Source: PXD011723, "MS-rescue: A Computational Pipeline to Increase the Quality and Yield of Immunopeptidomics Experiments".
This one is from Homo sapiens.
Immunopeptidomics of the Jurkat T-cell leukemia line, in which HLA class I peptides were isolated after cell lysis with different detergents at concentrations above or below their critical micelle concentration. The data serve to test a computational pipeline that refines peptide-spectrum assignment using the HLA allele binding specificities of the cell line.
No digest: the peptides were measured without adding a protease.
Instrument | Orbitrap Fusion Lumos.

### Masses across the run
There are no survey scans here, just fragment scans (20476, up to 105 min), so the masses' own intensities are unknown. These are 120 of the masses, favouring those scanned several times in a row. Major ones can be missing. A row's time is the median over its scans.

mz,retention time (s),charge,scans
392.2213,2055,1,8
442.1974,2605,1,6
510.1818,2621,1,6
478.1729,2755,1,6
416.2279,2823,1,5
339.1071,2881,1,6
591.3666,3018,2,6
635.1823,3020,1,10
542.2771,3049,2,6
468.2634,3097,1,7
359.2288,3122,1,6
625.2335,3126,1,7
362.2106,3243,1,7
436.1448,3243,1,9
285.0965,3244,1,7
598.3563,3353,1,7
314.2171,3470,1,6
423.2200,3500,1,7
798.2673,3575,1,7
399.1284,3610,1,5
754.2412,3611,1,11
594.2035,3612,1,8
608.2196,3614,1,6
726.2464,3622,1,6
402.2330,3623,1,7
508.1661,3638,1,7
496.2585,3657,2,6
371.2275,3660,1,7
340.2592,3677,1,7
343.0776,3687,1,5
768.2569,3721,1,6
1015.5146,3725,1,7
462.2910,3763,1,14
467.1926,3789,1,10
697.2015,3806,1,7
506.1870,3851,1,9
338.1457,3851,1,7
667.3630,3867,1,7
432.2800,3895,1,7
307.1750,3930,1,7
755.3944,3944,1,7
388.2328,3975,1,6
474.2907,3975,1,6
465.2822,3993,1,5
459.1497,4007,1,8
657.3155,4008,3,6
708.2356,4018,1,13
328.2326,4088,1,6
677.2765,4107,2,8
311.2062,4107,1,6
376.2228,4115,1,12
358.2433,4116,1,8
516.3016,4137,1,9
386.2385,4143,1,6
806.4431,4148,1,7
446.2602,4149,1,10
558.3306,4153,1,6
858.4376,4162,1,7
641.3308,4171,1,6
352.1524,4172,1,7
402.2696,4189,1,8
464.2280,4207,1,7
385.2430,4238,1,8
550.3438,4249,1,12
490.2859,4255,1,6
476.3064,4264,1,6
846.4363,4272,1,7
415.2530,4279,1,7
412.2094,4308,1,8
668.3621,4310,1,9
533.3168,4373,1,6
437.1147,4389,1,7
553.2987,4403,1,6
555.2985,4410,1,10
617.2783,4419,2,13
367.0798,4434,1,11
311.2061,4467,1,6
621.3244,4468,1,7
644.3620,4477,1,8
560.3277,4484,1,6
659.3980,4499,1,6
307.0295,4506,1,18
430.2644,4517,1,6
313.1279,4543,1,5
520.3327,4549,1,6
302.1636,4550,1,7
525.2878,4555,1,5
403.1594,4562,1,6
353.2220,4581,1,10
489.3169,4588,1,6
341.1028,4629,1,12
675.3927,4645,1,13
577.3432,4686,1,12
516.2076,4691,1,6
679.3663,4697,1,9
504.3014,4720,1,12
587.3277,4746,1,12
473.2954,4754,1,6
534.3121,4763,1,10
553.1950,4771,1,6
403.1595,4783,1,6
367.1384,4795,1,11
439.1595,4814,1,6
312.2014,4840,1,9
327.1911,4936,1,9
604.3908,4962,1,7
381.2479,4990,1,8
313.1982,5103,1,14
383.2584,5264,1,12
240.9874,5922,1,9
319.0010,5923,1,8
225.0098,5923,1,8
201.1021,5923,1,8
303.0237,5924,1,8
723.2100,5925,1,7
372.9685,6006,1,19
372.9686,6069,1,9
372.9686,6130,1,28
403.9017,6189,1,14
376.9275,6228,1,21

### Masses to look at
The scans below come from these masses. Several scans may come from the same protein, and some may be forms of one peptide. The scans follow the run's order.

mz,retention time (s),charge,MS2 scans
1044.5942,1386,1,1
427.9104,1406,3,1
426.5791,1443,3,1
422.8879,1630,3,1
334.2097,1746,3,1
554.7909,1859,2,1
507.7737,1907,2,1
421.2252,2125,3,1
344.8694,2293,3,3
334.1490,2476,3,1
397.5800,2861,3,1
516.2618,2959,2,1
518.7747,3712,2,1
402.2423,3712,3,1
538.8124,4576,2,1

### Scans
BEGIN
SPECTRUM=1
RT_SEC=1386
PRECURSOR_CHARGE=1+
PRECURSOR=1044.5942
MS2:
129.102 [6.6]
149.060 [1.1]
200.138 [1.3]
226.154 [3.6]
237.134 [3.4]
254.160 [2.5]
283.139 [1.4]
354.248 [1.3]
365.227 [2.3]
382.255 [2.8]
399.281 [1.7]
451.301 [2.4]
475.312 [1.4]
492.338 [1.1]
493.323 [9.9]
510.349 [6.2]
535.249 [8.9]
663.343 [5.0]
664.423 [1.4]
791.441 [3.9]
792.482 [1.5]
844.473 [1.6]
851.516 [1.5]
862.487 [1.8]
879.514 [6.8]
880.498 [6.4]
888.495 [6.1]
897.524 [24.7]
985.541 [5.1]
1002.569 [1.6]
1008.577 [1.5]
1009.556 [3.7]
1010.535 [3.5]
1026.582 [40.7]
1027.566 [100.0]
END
Match: RPKKPGQSF
P(correct): 0.99
From: U2 snRNP-associated SURP motif-containing protein (U2SURP, O15042)
Peak annotations: 226.15: int PK, 254.16: b2, 283.14: int PGQ, 354.25: int PKK, 382.26: b3, 451.30: int PKKP, 492.34: b4-H2O, 493.32: b4-NH3, 510.35: b4, 535.25: y5, 663.34: y6, 664.42: b6, 791.44: y7, 792.48: b7, 851.52: a8, 862.49: b8-NH3, 879.51: b8, 888.50: y8, 1026.58: prec-H2O, 1027.57: prec-NH3

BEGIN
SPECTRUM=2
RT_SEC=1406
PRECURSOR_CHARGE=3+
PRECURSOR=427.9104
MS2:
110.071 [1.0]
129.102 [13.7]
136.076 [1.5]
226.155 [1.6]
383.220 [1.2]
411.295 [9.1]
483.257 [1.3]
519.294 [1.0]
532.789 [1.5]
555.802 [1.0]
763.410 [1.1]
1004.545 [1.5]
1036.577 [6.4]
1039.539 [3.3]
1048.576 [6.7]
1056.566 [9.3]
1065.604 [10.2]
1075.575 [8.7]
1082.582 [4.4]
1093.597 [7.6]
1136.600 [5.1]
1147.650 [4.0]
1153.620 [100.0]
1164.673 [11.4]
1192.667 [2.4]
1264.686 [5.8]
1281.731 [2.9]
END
Match: KPHRYRPGTVA
P(correct): 0.99
From: Histone H3.3 (H3-3A, P84243) (or a close relative)
Peak annotations: 110.07: imm(H), 136.08: imm(Y), 226.16: b2, 763.41: y7, 1039.54: y9-NH3, 1056.57: y9, 1065.60: a9, 1093.60: b9, 1136.60: y10-NH3, 1153.62: y10, 1164.67: a10, 1192.67: b10

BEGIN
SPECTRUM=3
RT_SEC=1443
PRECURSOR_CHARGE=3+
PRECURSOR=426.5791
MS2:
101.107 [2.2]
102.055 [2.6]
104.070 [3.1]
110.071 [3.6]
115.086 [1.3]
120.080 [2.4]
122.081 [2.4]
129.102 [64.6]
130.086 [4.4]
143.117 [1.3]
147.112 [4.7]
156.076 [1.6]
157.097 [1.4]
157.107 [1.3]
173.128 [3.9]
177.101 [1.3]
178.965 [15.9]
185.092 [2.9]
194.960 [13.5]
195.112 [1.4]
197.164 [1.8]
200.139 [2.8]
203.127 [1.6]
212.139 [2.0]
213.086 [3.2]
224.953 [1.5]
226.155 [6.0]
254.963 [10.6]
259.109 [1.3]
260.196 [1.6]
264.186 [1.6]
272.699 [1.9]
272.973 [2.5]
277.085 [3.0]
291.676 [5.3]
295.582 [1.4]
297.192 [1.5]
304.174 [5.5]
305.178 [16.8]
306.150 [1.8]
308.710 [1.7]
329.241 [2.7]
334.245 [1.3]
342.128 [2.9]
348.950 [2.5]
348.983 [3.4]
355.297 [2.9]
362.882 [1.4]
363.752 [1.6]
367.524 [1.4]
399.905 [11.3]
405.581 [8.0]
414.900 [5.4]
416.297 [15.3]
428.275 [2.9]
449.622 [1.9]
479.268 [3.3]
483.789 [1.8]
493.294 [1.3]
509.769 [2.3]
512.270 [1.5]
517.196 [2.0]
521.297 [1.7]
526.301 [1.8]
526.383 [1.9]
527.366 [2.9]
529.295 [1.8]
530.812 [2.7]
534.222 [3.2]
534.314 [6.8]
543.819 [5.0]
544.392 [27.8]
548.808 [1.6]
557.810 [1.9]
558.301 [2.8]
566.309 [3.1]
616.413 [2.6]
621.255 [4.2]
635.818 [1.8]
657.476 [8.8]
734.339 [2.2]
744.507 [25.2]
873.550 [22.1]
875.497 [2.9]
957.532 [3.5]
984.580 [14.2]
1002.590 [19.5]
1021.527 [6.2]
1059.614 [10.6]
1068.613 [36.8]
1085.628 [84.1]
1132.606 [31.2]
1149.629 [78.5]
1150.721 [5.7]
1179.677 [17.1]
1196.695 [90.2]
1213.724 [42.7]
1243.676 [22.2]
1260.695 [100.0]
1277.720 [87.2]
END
Match: KM(ox)EESLKRLK
P(correct): 0.99
From: Conserved oligomeric Golgi complex subunit 2 (COG2, Q14746)
Peak annotations: 101.11: a1, 102.06: imm(E), 129.10: y1-H2O, 130.09: y1-NH3, 147.11: y1, 200.14: y3-NH3^2+, 212.14: b2-CH4SO, 259.11: b2-NH3, 260.20: y2, 264.19: y4-NH3^2+, 272.70: y4^2+, 329.24: y5^2+, 363.75: y6-H2O^2+, 416.30: y3, 428.28: y7-H2O^2+, 509.77: b8^2+, 517.20: b4-NH3, 526.38: y4-H2O, 527.37: y4-NH3, 534.22: b4, 544.39: y4, 566.31: b9^2+, 621.26: b5, 657.48: y5, 734.34: b6, 744.51: y6, 873.55: y7, 984.58: y8-H2O, 1002.59: y8, 1085.63: y9-CH4SO, 1132.61: y9-NH3, 1149.63: y9, 1277.72: prec

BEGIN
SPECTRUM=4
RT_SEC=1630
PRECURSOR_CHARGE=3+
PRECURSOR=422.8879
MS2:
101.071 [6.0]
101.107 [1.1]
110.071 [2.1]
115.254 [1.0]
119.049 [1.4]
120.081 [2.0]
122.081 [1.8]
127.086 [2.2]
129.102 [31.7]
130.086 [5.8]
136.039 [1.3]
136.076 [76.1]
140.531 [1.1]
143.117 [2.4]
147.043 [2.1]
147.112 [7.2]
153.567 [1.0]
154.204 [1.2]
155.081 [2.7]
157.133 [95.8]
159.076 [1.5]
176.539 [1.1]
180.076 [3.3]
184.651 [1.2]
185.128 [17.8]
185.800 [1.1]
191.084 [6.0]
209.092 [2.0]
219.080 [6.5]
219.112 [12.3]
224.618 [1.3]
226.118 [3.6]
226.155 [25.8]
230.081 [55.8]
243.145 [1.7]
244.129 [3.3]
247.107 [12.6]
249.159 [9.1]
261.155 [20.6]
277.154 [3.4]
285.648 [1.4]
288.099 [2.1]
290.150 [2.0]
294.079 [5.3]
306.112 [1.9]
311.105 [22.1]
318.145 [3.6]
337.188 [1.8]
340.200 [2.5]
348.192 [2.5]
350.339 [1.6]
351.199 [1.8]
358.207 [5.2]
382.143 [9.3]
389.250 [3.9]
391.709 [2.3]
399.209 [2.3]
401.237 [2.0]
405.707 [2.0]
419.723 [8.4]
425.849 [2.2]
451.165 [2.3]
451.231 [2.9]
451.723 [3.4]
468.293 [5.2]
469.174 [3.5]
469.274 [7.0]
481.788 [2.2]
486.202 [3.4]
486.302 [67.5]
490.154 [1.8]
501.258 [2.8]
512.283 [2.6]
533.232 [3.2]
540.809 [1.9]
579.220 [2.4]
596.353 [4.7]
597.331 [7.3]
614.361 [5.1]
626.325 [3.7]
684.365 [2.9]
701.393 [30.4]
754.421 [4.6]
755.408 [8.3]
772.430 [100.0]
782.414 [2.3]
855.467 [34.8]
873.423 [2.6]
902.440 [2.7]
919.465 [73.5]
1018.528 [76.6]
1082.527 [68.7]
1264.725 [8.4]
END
Match: ALYM(ox)ASQPKNK
P(correct): 0.99
From: Cytochrome c oxidase subunit 7A2-like, mitochondrial (COX7A2L, O14548)
Peak annotations: 101.07: imm(Q), 101.11: imm(K), 129.10: y1-H2O, 130.09: y1-NH3, 136.08: imm(Y), 147.11: y1, 157.13: a2, 159.08: int AS, 185.13: b2, 191.08: int M(ox)A-CO, 219.08: int M(ox)A, 226.12: int QP, 226.16: int PK, 243.15: y2-H2O, 244.13: y2-NH3, 249.16: int LY-CO, 261.16: y2, 277.15: int LY, 288.10: int M(ox)AS-H2O, 306.11: int M(ox)AS, 311.11: int YM(ox), 340.20: int PKN, 348.19: b3, 351.20: y6^2+, 382.14: int YM(ox)A, 389.25: y3, 399.21: y10^3+, 451.23: y8-H2O^2+, 451.72: y8-NH3^2+, 468.29: y4-H2O, 469.17: int YM(ox)AS, 469.27: y4-NH3, 486.30: y4, 597.33: y5-NH3, 614.36: y5, 684.37: y6-NH3, 701.39: y6, 754.42: y7-H2O, 755.41: y7-NH3, 772.43: y7, 855.47: y8-CH4SO, 902.44: y8-NH3, 919.47: y8, 1018.53: y9-CH4SO, 1082.53: y9

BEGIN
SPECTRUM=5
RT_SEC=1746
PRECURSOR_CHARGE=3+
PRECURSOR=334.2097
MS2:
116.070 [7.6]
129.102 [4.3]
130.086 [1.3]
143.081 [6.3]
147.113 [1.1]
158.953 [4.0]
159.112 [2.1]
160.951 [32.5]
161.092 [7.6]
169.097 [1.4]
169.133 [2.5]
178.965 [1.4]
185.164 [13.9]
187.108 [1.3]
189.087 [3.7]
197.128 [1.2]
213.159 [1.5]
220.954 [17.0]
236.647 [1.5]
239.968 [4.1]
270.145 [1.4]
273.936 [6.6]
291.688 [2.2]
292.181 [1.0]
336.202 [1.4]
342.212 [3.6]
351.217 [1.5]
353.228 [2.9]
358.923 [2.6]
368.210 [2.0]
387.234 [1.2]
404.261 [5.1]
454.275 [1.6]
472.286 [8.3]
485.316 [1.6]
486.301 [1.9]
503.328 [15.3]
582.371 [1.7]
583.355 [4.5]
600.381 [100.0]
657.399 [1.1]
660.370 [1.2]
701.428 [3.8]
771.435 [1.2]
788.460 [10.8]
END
Match: LVSTPVRTK
P(correct): 0.99
From: Nuclear receptor corepressor 1 (NCOR1, O75376)
Peak annotations: 116.07: y2-NH3^2+, 129.10: y1-H2O, 130.09: y1-NH3, 147.11: y1, 159.11: int VS-CO, 161.09: int ST-CO, 169.10: int VS-H2O, 169.13: int PV-CO, 185.16: a2, 187.11: int VS, 189.09: int ST, 197.13: int PV, 213.16: b2, 291.69: y5-H2O^2+, 292.18: y5-NH3^2+, 342.21: y6-H2O^2+, 351.22: y6^2+, 353.23: int PVR, 387.23: y3-NH3, 404.26: y3, 454.28: int TPVR, 485.32: y4-H2O, 486.30: y4-NH3, 503.33: y4, 582.37: y5-H2O, 583.36: y5-NH3, 600.38: y5, 701.43: y6, 771.44: y7-NH3, 788.46: y7

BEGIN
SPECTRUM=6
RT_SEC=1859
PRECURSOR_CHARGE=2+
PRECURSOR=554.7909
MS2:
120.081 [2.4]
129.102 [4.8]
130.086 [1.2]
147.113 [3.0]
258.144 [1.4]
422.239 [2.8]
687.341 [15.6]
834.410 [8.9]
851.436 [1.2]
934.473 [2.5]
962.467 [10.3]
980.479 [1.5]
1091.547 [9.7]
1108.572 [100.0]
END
Match: RLNTSDFQK
P(correct): 0.90
From: Proline-rich AKT1 substrate 1 (AKT1S1, Q96B36)
Peak annotations: 120.08: imm(F), 129.10: y1-H2O, 130.09: y1-NH3, 147.11: y1, 258.14: y2-NH3, 422.24: y3, 687.34: b6, 834.41: b7, 934.47: a8, 962.47: b8, 1108.57: prec

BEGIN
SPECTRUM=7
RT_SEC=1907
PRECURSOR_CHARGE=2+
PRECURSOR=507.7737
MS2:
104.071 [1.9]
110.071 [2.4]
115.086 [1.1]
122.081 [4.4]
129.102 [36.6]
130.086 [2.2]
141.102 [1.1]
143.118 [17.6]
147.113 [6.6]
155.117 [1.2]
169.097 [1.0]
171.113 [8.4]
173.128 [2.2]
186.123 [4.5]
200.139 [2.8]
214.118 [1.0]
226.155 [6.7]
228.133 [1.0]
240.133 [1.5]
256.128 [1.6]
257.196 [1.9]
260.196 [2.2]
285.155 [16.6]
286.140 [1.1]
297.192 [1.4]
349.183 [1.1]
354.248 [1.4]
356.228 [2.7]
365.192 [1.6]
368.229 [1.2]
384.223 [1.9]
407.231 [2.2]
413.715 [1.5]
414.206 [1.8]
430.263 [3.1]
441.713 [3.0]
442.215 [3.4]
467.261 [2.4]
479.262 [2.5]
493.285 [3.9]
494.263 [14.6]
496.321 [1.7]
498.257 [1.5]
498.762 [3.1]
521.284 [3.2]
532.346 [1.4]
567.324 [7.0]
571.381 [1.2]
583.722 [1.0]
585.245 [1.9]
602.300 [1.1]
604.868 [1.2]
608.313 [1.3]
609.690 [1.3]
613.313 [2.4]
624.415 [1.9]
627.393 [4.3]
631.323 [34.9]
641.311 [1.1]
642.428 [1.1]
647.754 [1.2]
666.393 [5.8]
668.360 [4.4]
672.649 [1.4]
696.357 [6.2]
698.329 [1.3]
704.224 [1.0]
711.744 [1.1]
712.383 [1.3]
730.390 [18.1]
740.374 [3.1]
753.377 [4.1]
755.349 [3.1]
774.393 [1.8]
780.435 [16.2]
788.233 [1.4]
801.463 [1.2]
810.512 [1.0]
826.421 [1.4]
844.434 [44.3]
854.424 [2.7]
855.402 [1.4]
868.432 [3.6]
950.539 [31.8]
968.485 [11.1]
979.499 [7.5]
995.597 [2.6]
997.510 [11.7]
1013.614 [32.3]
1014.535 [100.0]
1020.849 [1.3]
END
Match: GLNVHSM(ox)LK
P(correct): 0.99
From: Large ribosomal subunit protein uL4m (MRPL4, Q9BYD3)
Peak annotations: 110.07: imm(H), 129.10: y1-H2O, 130.09: y1-NH3, 143.12: a2, 147.11: y1, 171.11: b2, 260.20: y2, 285.16: b3, 356.23: a4, 384.22: b4, 407.23: y3, 413.72: y7-H2O^2+, 414.21: y7-NH3^2+, 430.26: y4-CH4SO, 479.26: y8^2+, 493.29: a5, 494.26: y4, 521.28: b5, 567.32: y5-CH4SO, 608.31: b6, 613.31: y5-H2O, 631.32: y5, 666.39: y6-CH4SO, 712.38: y6-H2O, 730.39: y6, 755.35: b7, 780.44: y7-CH4SO, 826.42: y7-H2O, 844.43: y7, 868.43: b8, 1014.54: prec

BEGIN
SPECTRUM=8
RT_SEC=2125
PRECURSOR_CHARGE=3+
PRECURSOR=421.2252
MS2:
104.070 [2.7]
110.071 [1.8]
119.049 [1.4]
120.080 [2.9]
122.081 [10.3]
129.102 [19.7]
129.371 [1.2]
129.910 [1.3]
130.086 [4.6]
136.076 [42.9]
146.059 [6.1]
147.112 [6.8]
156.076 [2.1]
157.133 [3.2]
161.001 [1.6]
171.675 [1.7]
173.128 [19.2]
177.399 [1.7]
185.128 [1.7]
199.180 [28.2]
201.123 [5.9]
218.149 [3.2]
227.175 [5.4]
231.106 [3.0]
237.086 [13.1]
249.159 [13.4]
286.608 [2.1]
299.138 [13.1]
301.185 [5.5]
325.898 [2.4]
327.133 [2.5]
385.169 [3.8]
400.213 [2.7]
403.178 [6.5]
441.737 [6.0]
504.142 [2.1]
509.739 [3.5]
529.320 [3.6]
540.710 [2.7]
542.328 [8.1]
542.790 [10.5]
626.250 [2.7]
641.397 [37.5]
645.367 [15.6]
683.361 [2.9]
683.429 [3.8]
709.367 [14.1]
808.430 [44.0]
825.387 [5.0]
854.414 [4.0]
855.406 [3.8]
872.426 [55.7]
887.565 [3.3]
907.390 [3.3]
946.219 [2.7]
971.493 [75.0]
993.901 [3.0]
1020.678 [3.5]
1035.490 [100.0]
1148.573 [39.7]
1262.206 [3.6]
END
Match: LLYYSRTM(ox)AK
P(correct): 0.99
From: Small integral membrane protein 26 (SMIM26, A0A096LP01)
Peak annotations: 129.10: y1-H2O, 130.09: y1-NH3, 136.08: imm(Y), 147.11: y1, 199.18: a2, 201.12: y2-NH3, 218.15: y2, 227.18: b2, 299.14: int YY-CO, 301.19: y3-CH4SO, 327.13: int YY, 509.74: y8-NH3^2+, 645.37: y6-CH4SO, 709.37: y6, 808.43: y7-CH4SO, 854.41: y7-H2O, 855.41: y7-NH3, 872.43: y7, 971.49: y8-CH4SO, 1035.49: y8, 1148.57: y9

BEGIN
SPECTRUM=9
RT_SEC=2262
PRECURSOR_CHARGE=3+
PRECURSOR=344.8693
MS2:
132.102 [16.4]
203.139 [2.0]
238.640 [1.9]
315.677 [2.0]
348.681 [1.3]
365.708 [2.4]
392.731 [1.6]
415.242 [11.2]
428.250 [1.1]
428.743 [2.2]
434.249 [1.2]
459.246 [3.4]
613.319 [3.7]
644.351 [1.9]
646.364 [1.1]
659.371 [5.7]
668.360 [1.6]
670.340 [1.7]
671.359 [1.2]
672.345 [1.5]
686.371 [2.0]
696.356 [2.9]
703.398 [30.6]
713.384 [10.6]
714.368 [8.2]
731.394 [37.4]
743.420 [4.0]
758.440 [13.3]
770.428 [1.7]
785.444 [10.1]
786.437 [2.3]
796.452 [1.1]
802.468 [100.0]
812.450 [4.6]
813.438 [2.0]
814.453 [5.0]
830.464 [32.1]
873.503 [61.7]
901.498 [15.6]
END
Match: RYRPGTVAL
P(correct): 0.99
From: Histone H3.3 (H3-3A, P84243) (or a close relative)
Peak annotations: 132.10: y1, 203.14: y2, 238.64: b3^2+, 315.68: b5^2+, 459.25: b3-NH3, 613.32: b5-NH3, 703.40: a6, 713.38: b6-H2O, 714.37: b6-NH3, 731.39: b6, 802.47: a7, 812.45: b7-H2O, 813.44: b7-NH3, 830.46: b7, 873.50: a8, 901.50: b8

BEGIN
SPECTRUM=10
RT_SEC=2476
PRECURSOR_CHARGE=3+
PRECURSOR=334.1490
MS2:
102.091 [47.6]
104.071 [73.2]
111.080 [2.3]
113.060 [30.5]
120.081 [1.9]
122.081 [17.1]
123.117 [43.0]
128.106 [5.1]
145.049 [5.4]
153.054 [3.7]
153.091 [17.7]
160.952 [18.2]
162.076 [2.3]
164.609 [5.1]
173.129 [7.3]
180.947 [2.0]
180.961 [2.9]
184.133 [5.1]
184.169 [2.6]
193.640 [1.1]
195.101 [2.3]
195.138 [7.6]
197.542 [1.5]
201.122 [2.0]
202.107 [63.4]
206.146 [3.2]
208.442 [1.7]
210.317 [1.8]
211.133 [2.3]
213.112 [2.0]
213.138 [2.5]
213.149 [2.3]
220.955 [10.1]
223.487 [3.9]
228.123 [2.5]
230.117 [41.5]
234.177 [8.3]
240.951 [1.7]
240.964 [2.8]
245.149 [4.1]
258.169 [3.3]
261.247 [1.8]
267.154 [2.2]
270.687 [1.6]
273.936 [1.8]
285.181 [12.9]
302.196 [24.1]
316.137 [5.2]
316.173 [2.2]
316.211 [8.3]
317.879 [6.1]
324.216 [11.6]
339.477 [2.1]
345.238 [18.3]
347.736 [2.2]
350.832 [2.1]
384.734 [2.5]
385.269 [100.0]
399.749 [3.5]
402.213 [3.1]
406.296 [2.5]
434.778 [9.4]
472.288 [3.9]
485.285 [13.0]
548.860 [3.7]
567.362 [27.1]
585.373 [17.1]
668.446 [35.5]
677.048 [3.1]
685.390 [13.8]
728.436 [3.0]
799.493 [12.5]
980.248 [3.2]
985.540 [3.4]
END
Match: no peptide assigned

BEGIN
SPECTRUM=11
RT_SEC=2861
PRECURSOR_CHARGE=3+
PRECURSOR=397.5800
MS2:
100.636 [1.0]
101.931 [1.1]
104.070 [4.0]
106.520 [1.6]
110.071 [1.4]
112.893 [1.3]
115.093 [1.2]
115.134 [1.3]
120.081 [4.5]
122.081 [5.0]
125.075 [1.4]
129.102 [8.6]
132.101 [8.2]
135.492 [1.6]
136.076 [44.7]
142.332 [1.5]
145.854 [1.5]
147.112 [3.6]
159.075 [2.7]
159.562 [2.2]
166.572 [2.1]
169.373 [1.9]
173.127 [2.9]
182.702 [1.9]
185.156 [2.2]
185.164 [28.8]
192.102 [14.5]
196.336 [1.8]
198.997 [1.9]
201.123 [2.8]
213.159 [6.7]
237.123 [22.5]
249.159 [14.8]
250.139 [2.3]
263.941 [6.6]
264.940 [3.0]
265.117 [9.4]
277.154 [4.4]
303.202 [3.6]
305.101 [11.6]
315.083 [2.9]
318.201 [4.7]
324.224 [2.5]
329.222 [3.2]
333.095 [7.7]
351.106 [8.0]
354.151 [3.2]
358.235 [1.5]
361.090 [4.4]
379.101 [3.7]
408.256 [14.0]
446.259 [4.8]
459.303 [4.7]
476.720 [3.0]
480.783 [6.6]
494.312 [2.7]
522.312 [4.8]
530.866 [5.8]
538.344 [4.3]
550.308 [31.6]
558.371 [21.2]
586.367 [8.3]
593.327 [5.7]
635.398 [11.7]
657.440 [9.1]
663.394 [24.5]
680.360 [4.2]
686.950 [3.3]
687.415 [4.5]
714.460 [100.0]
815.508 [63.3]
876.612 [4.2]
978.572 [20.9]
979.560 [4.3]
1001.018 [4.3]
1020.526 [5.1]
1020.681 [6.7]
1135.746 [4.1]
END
Match: VLYTGVVRVGK
P(correct): 0.99
From: Anaphase-promoting complex subunit 1 (ANAPC1, Q9H1A4)
Peak annotations: 129.10: y1-H2O, 136.08: imm(Y), 147.11: y1, 159.08: int TG, 185.16: a2, 213.16: b2, 237.12: int YT-CO, 249.16: int LY-CO, 265.12: int YT, 277.15: int LY, 303.20: y3, 329.22: y6^2+, 408.26: y8^2+, 459.30: y4, 480.78: y9-H2O^2+, 558.37: y5, 657.44: y6, 714.46: y7, 815.51: y8, 978.57: y9

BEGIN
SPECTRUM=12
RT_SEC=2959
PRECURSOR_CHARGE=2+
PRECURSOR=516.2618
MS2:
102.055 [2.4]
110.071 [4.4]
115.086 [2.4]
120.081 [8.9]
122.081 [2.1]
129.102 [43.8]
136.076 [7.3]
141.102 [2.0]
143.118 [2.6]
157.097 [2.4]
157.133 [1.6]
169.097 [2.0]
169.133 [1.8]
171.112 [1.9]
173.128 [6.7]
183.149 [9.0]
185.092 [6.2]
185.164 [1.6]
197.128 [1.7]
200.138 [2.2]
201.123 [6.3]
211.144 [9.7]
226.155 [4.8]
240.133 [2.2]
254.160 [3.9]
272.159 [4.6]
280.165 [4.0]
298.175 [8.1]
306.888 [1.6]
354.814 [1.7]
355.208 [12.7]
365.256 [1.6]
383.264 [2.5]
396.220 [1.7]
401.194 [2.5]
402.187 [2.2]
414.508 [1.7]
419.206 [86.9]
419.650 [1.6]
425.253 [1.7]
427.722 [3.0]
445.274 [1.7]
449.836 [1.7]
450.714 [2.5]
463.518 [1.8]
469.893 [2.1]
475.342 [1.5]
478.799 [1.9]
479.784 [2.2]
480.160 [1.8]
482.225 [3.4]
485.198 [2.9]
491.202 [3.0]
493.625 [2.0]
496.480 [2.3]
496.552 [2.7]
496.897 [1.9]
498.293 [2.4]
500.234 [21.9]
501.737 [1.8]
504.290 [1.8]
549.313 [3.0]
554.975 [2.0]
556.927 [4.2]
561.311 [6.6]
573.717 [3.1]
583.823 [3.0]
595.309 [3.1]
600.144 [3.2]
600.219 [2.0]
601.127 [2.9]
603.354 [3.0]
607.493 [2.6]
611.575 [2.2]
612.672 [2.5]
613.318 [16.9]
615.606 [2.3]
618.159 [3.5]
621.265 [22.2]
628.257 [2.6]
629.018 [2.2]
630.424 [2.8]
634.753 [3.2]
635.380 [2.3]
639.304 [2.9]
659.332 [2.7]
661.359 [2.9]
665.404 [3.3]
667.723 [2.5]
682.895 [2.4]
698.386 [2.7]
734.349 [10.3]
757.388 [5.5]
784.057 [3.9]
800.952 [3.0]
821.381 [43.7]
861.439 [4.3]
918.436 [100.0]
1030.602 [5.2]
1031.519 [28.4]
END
Match: LPSISDPRM(ox)
P(correct): 0.95
From: Runt-related transcription factor 1 (RUNX1, Q01196)
Peak annotations: 102.06: y1-CH4SO, 157.10: int PS-CO, 173.13: int SI-CO, 183.15: a2, 185.09: int PS, 201.12: int SI, 211.14: b2, 254.16: int PR, 280.17: b3-H2O, 298.18: b3, 355.21: y3-CH4SO, 401.19: y3-H2O, 419.21: y3, 450.71: y8-H2O^2+, 498.29: b5, 500.23: int PSISD, 595.31: b6-H2O, 613.32: b6, 621.27: y5, 734.35: y6, 757.39: y7-CH4SO, 821.38: y7, 918.44: y8, 1031.52: prec

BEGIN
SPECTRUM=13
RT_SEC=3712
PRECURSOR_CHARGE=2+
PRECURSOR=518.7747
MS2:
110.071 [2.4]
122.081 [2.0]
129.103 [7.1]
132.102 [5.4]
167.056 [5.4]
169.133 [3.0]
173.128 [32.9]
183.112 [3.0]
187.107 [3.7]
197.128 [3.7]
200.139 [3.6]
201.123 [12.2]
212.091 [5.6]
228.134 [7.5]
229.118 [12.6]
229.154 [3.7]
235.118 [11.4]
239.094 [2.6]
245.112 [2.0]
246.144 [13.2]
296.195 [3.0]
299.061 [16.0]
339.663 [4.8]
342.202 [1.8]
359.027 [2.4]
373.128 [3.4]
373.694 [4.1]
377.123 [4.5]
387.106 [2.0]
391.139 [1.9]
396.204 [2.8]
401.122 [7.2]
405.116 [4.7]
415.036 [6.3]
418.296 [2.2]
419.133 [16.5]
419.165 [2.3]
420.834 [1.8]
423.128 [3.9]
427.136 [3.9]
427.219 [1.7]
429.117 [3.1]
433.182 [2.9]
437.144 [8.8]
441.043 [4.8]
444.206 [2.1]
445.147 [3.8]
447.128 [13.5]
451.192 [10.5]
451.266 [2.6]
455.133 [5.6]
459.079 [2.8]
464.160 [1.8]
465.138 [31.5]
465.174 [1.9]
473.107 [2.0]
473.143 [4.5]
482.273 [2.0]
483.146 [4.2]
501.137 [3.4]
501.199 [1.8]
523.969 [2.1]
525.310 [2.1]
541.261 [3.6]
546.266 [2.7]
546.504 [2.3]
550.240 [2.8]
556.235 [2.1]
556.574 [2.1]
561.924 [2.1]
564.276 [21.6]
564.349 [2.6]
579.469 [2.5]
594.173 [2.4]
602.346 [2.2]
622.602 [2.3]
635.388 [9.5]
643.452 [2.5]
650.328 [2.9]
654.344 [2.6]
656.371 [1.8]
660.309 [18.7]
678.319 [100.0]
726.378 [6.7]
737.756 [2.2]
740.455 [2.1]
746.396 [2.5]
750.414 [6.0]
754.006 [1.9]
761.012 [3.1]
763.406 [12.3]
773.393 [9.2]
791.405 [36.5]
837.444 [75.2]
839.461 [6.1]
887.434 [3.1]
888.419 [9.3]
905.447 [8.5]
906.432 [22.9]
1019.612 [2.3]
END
Match: HPTDININL
P(correct): 0.99
From: Hedgehog-interacting protein (HHIP, Q96QV1)
Peak annotations: 110.07: imm(H), 132.10: y1, 228.13: y2-H2O, 229.12: y2-NH3, 235.12: b2, 246.14: y2, 339.66: b6^2+, 342.20: y3-NH3, 396.20: b7^2+, 427.22: int PTDI, 433.18: b4-H2O, 444.21: int TDIN, 451.19: b4, 541.26: int PTDIN, 546.27: b5-H2O, 564.28: b5, 650.33: a6, 654.34: int PTDINI, 660.31: b6-H2O, 678.32: b6, 763.41: a7, 773.39: b7-H2O, 791.41: b7, 887.43: b8-H2O, 888.42: b8-NH3, 905.45: b8

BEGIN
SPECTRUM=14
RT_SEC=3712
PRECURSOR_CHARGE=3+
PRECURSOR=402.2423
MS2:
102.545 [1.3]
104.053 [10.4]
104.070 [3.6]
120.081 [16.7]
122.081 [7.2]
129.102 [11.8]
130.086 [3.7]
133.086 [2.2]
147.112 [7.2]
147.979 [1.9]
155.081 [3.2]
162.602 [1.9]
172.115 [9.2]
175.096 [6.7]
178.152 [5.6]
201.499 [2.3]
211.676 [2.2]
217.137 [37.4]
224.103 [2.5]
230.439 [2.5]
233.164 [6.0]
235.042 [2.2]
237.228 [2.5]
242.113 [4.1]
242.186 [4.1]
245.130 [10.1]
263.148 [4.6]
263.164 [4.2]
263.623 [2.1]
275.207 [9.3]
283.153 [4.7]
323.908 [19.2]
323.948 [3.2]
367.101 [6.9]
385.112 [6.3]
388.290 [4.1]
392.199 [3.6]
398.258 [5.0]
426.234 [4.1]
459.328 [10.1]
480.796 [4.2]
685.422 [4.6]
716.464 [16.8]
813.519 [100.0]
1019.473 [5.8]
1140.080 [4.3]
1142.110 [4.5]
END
Match: MLFPGSIALKK
P(correct): 0.99
From: Microtubule-associated protein RP/EB family member 1 (MAPRE1, Q15691)
Peak annotations: 104.05: imm(M), 120.08: imm(F), 129.10: y1-H2O, 130.09: y1-NH3, 147.11: y1, 155.08: int PG, 217.14: a2, 224.10: int PGS-H2O, 242.11: int PGS, 242.19: int LK, 245.13: b2, 275.21: y2, 388.29: y3, 392.20: b3, 398.26: y8-H2O^2+, 426.23: int PGSIA, 459.33: y4, 480.80: y9^2+, 716.46: y7, 813.52: y8

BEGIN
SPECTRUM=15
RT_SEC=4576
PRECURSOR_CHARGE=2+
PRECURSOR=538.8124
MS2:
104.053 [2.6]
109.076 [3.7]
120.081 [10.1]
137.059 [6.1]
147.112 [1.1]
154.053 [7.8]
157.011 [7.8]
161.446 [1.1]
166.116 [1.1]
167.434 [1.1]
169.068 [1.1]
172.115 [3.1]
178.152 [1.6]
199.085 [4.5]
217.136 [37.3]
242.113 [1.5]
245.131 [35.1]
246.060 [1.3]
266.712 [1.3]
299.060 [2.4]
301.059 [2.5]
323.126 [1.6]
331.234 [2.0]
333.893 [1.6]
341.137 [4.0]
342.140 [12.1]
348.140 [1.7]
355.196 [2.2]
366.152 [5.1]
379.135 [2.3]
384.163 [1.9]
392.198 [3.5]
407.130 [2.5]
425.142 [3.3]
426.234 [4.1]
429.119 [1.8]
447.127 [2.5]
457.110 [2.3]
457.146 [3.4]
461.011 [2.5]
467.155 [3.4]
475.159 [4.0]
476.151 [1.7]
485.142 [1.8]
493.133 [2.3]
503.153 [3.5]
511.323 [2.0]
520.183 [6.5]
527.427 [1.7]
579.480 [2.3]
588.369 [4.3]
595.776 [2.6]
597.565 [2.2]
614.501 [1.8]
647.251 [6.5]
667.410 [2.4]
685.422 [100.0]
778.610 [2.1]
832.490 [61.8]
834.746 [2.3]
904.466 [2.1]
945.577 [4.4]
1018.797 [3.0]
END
Compared with scan 14, the neutral mass is about 128.09 Da lighter. Shared peaks include that scan's b2, b3 and y1. Shifted by that mass: that scan's y4 to 331.23 (y3 here), y7 to 588.37 (y6 here), y8 to 685.42 (y7 here).
Match: MLFPGSIALK
P(correct): 0.99
From: Microtubule-associated protein RP/EB family member 1 (MAPRE1, Q15691)
Peak annotations: 104.05: imm(M), 120.08: imm(F), 147.11: y1, 217.14: a2, 242.11: int PGS, 245.13: b2, 331.23: y3, 355.20: int PGSI, 392.20: b3, 426.23: int PGSIA, 588.37: y6, 667.41: y7-H2O, 685.42: y7, 832.49: y8, 945.58: y9

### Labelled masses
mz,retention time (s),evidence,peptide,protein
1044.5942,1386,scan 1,RPKKPGQSF,U2SURP
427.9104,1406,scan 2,KPHRYRPGTVA,H3-3A (or a close relative)
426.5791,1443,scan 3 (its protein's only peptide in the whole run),KM(ox)EESLKRLK,COG2 (rests on one peptide)
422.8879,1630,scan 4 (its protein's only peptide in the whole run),ALYM(ox)ASQPKNK,COX7A2L (rests on one peptide)
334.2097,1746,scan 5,LVSTPVRTK,NCOR1
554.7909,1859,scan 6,RLNTSDFQK,AKT1S1
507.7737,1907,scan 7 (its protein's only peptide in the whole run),GLNVHSM(ox)LK,MRPL4 (rests on one peptide)
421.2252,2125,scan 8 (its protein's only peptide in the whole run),LLYYSRTM(ox)AK,SMIM26 (rests on one peptide)
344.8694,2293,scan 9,RYRPGTVAL,H3-3A (or a close relative)
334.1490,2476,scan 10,unlabelled,-
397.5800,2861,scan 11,VLYTGVVRVGK,ANAPC1
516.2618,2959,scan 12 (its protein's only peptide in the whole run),LPSISDPRM(ox),RUNX1 (rests on one peptide)
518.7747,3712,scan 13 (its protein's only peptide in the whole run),HPTDININL,HHIP (rests on one peptide)
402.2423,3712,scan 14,MLFPGSIALKK,MAPRE1
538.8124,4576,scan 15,MLFPGSIALK,MAPRE1

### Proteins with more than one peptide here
- Scans 2 and 9: 2 peptides of Histone H3.3 (H3-3A, P84243). These scans cover residues 38-49 of its 136 residues. Each could also come from a close relative.
- Scans 14 and 15: 2 peptides of Microtubule-associated protein RP/EB family member 1 (MAPRE1, Q15691). These scans cover residues 50-60 of its 268 residues.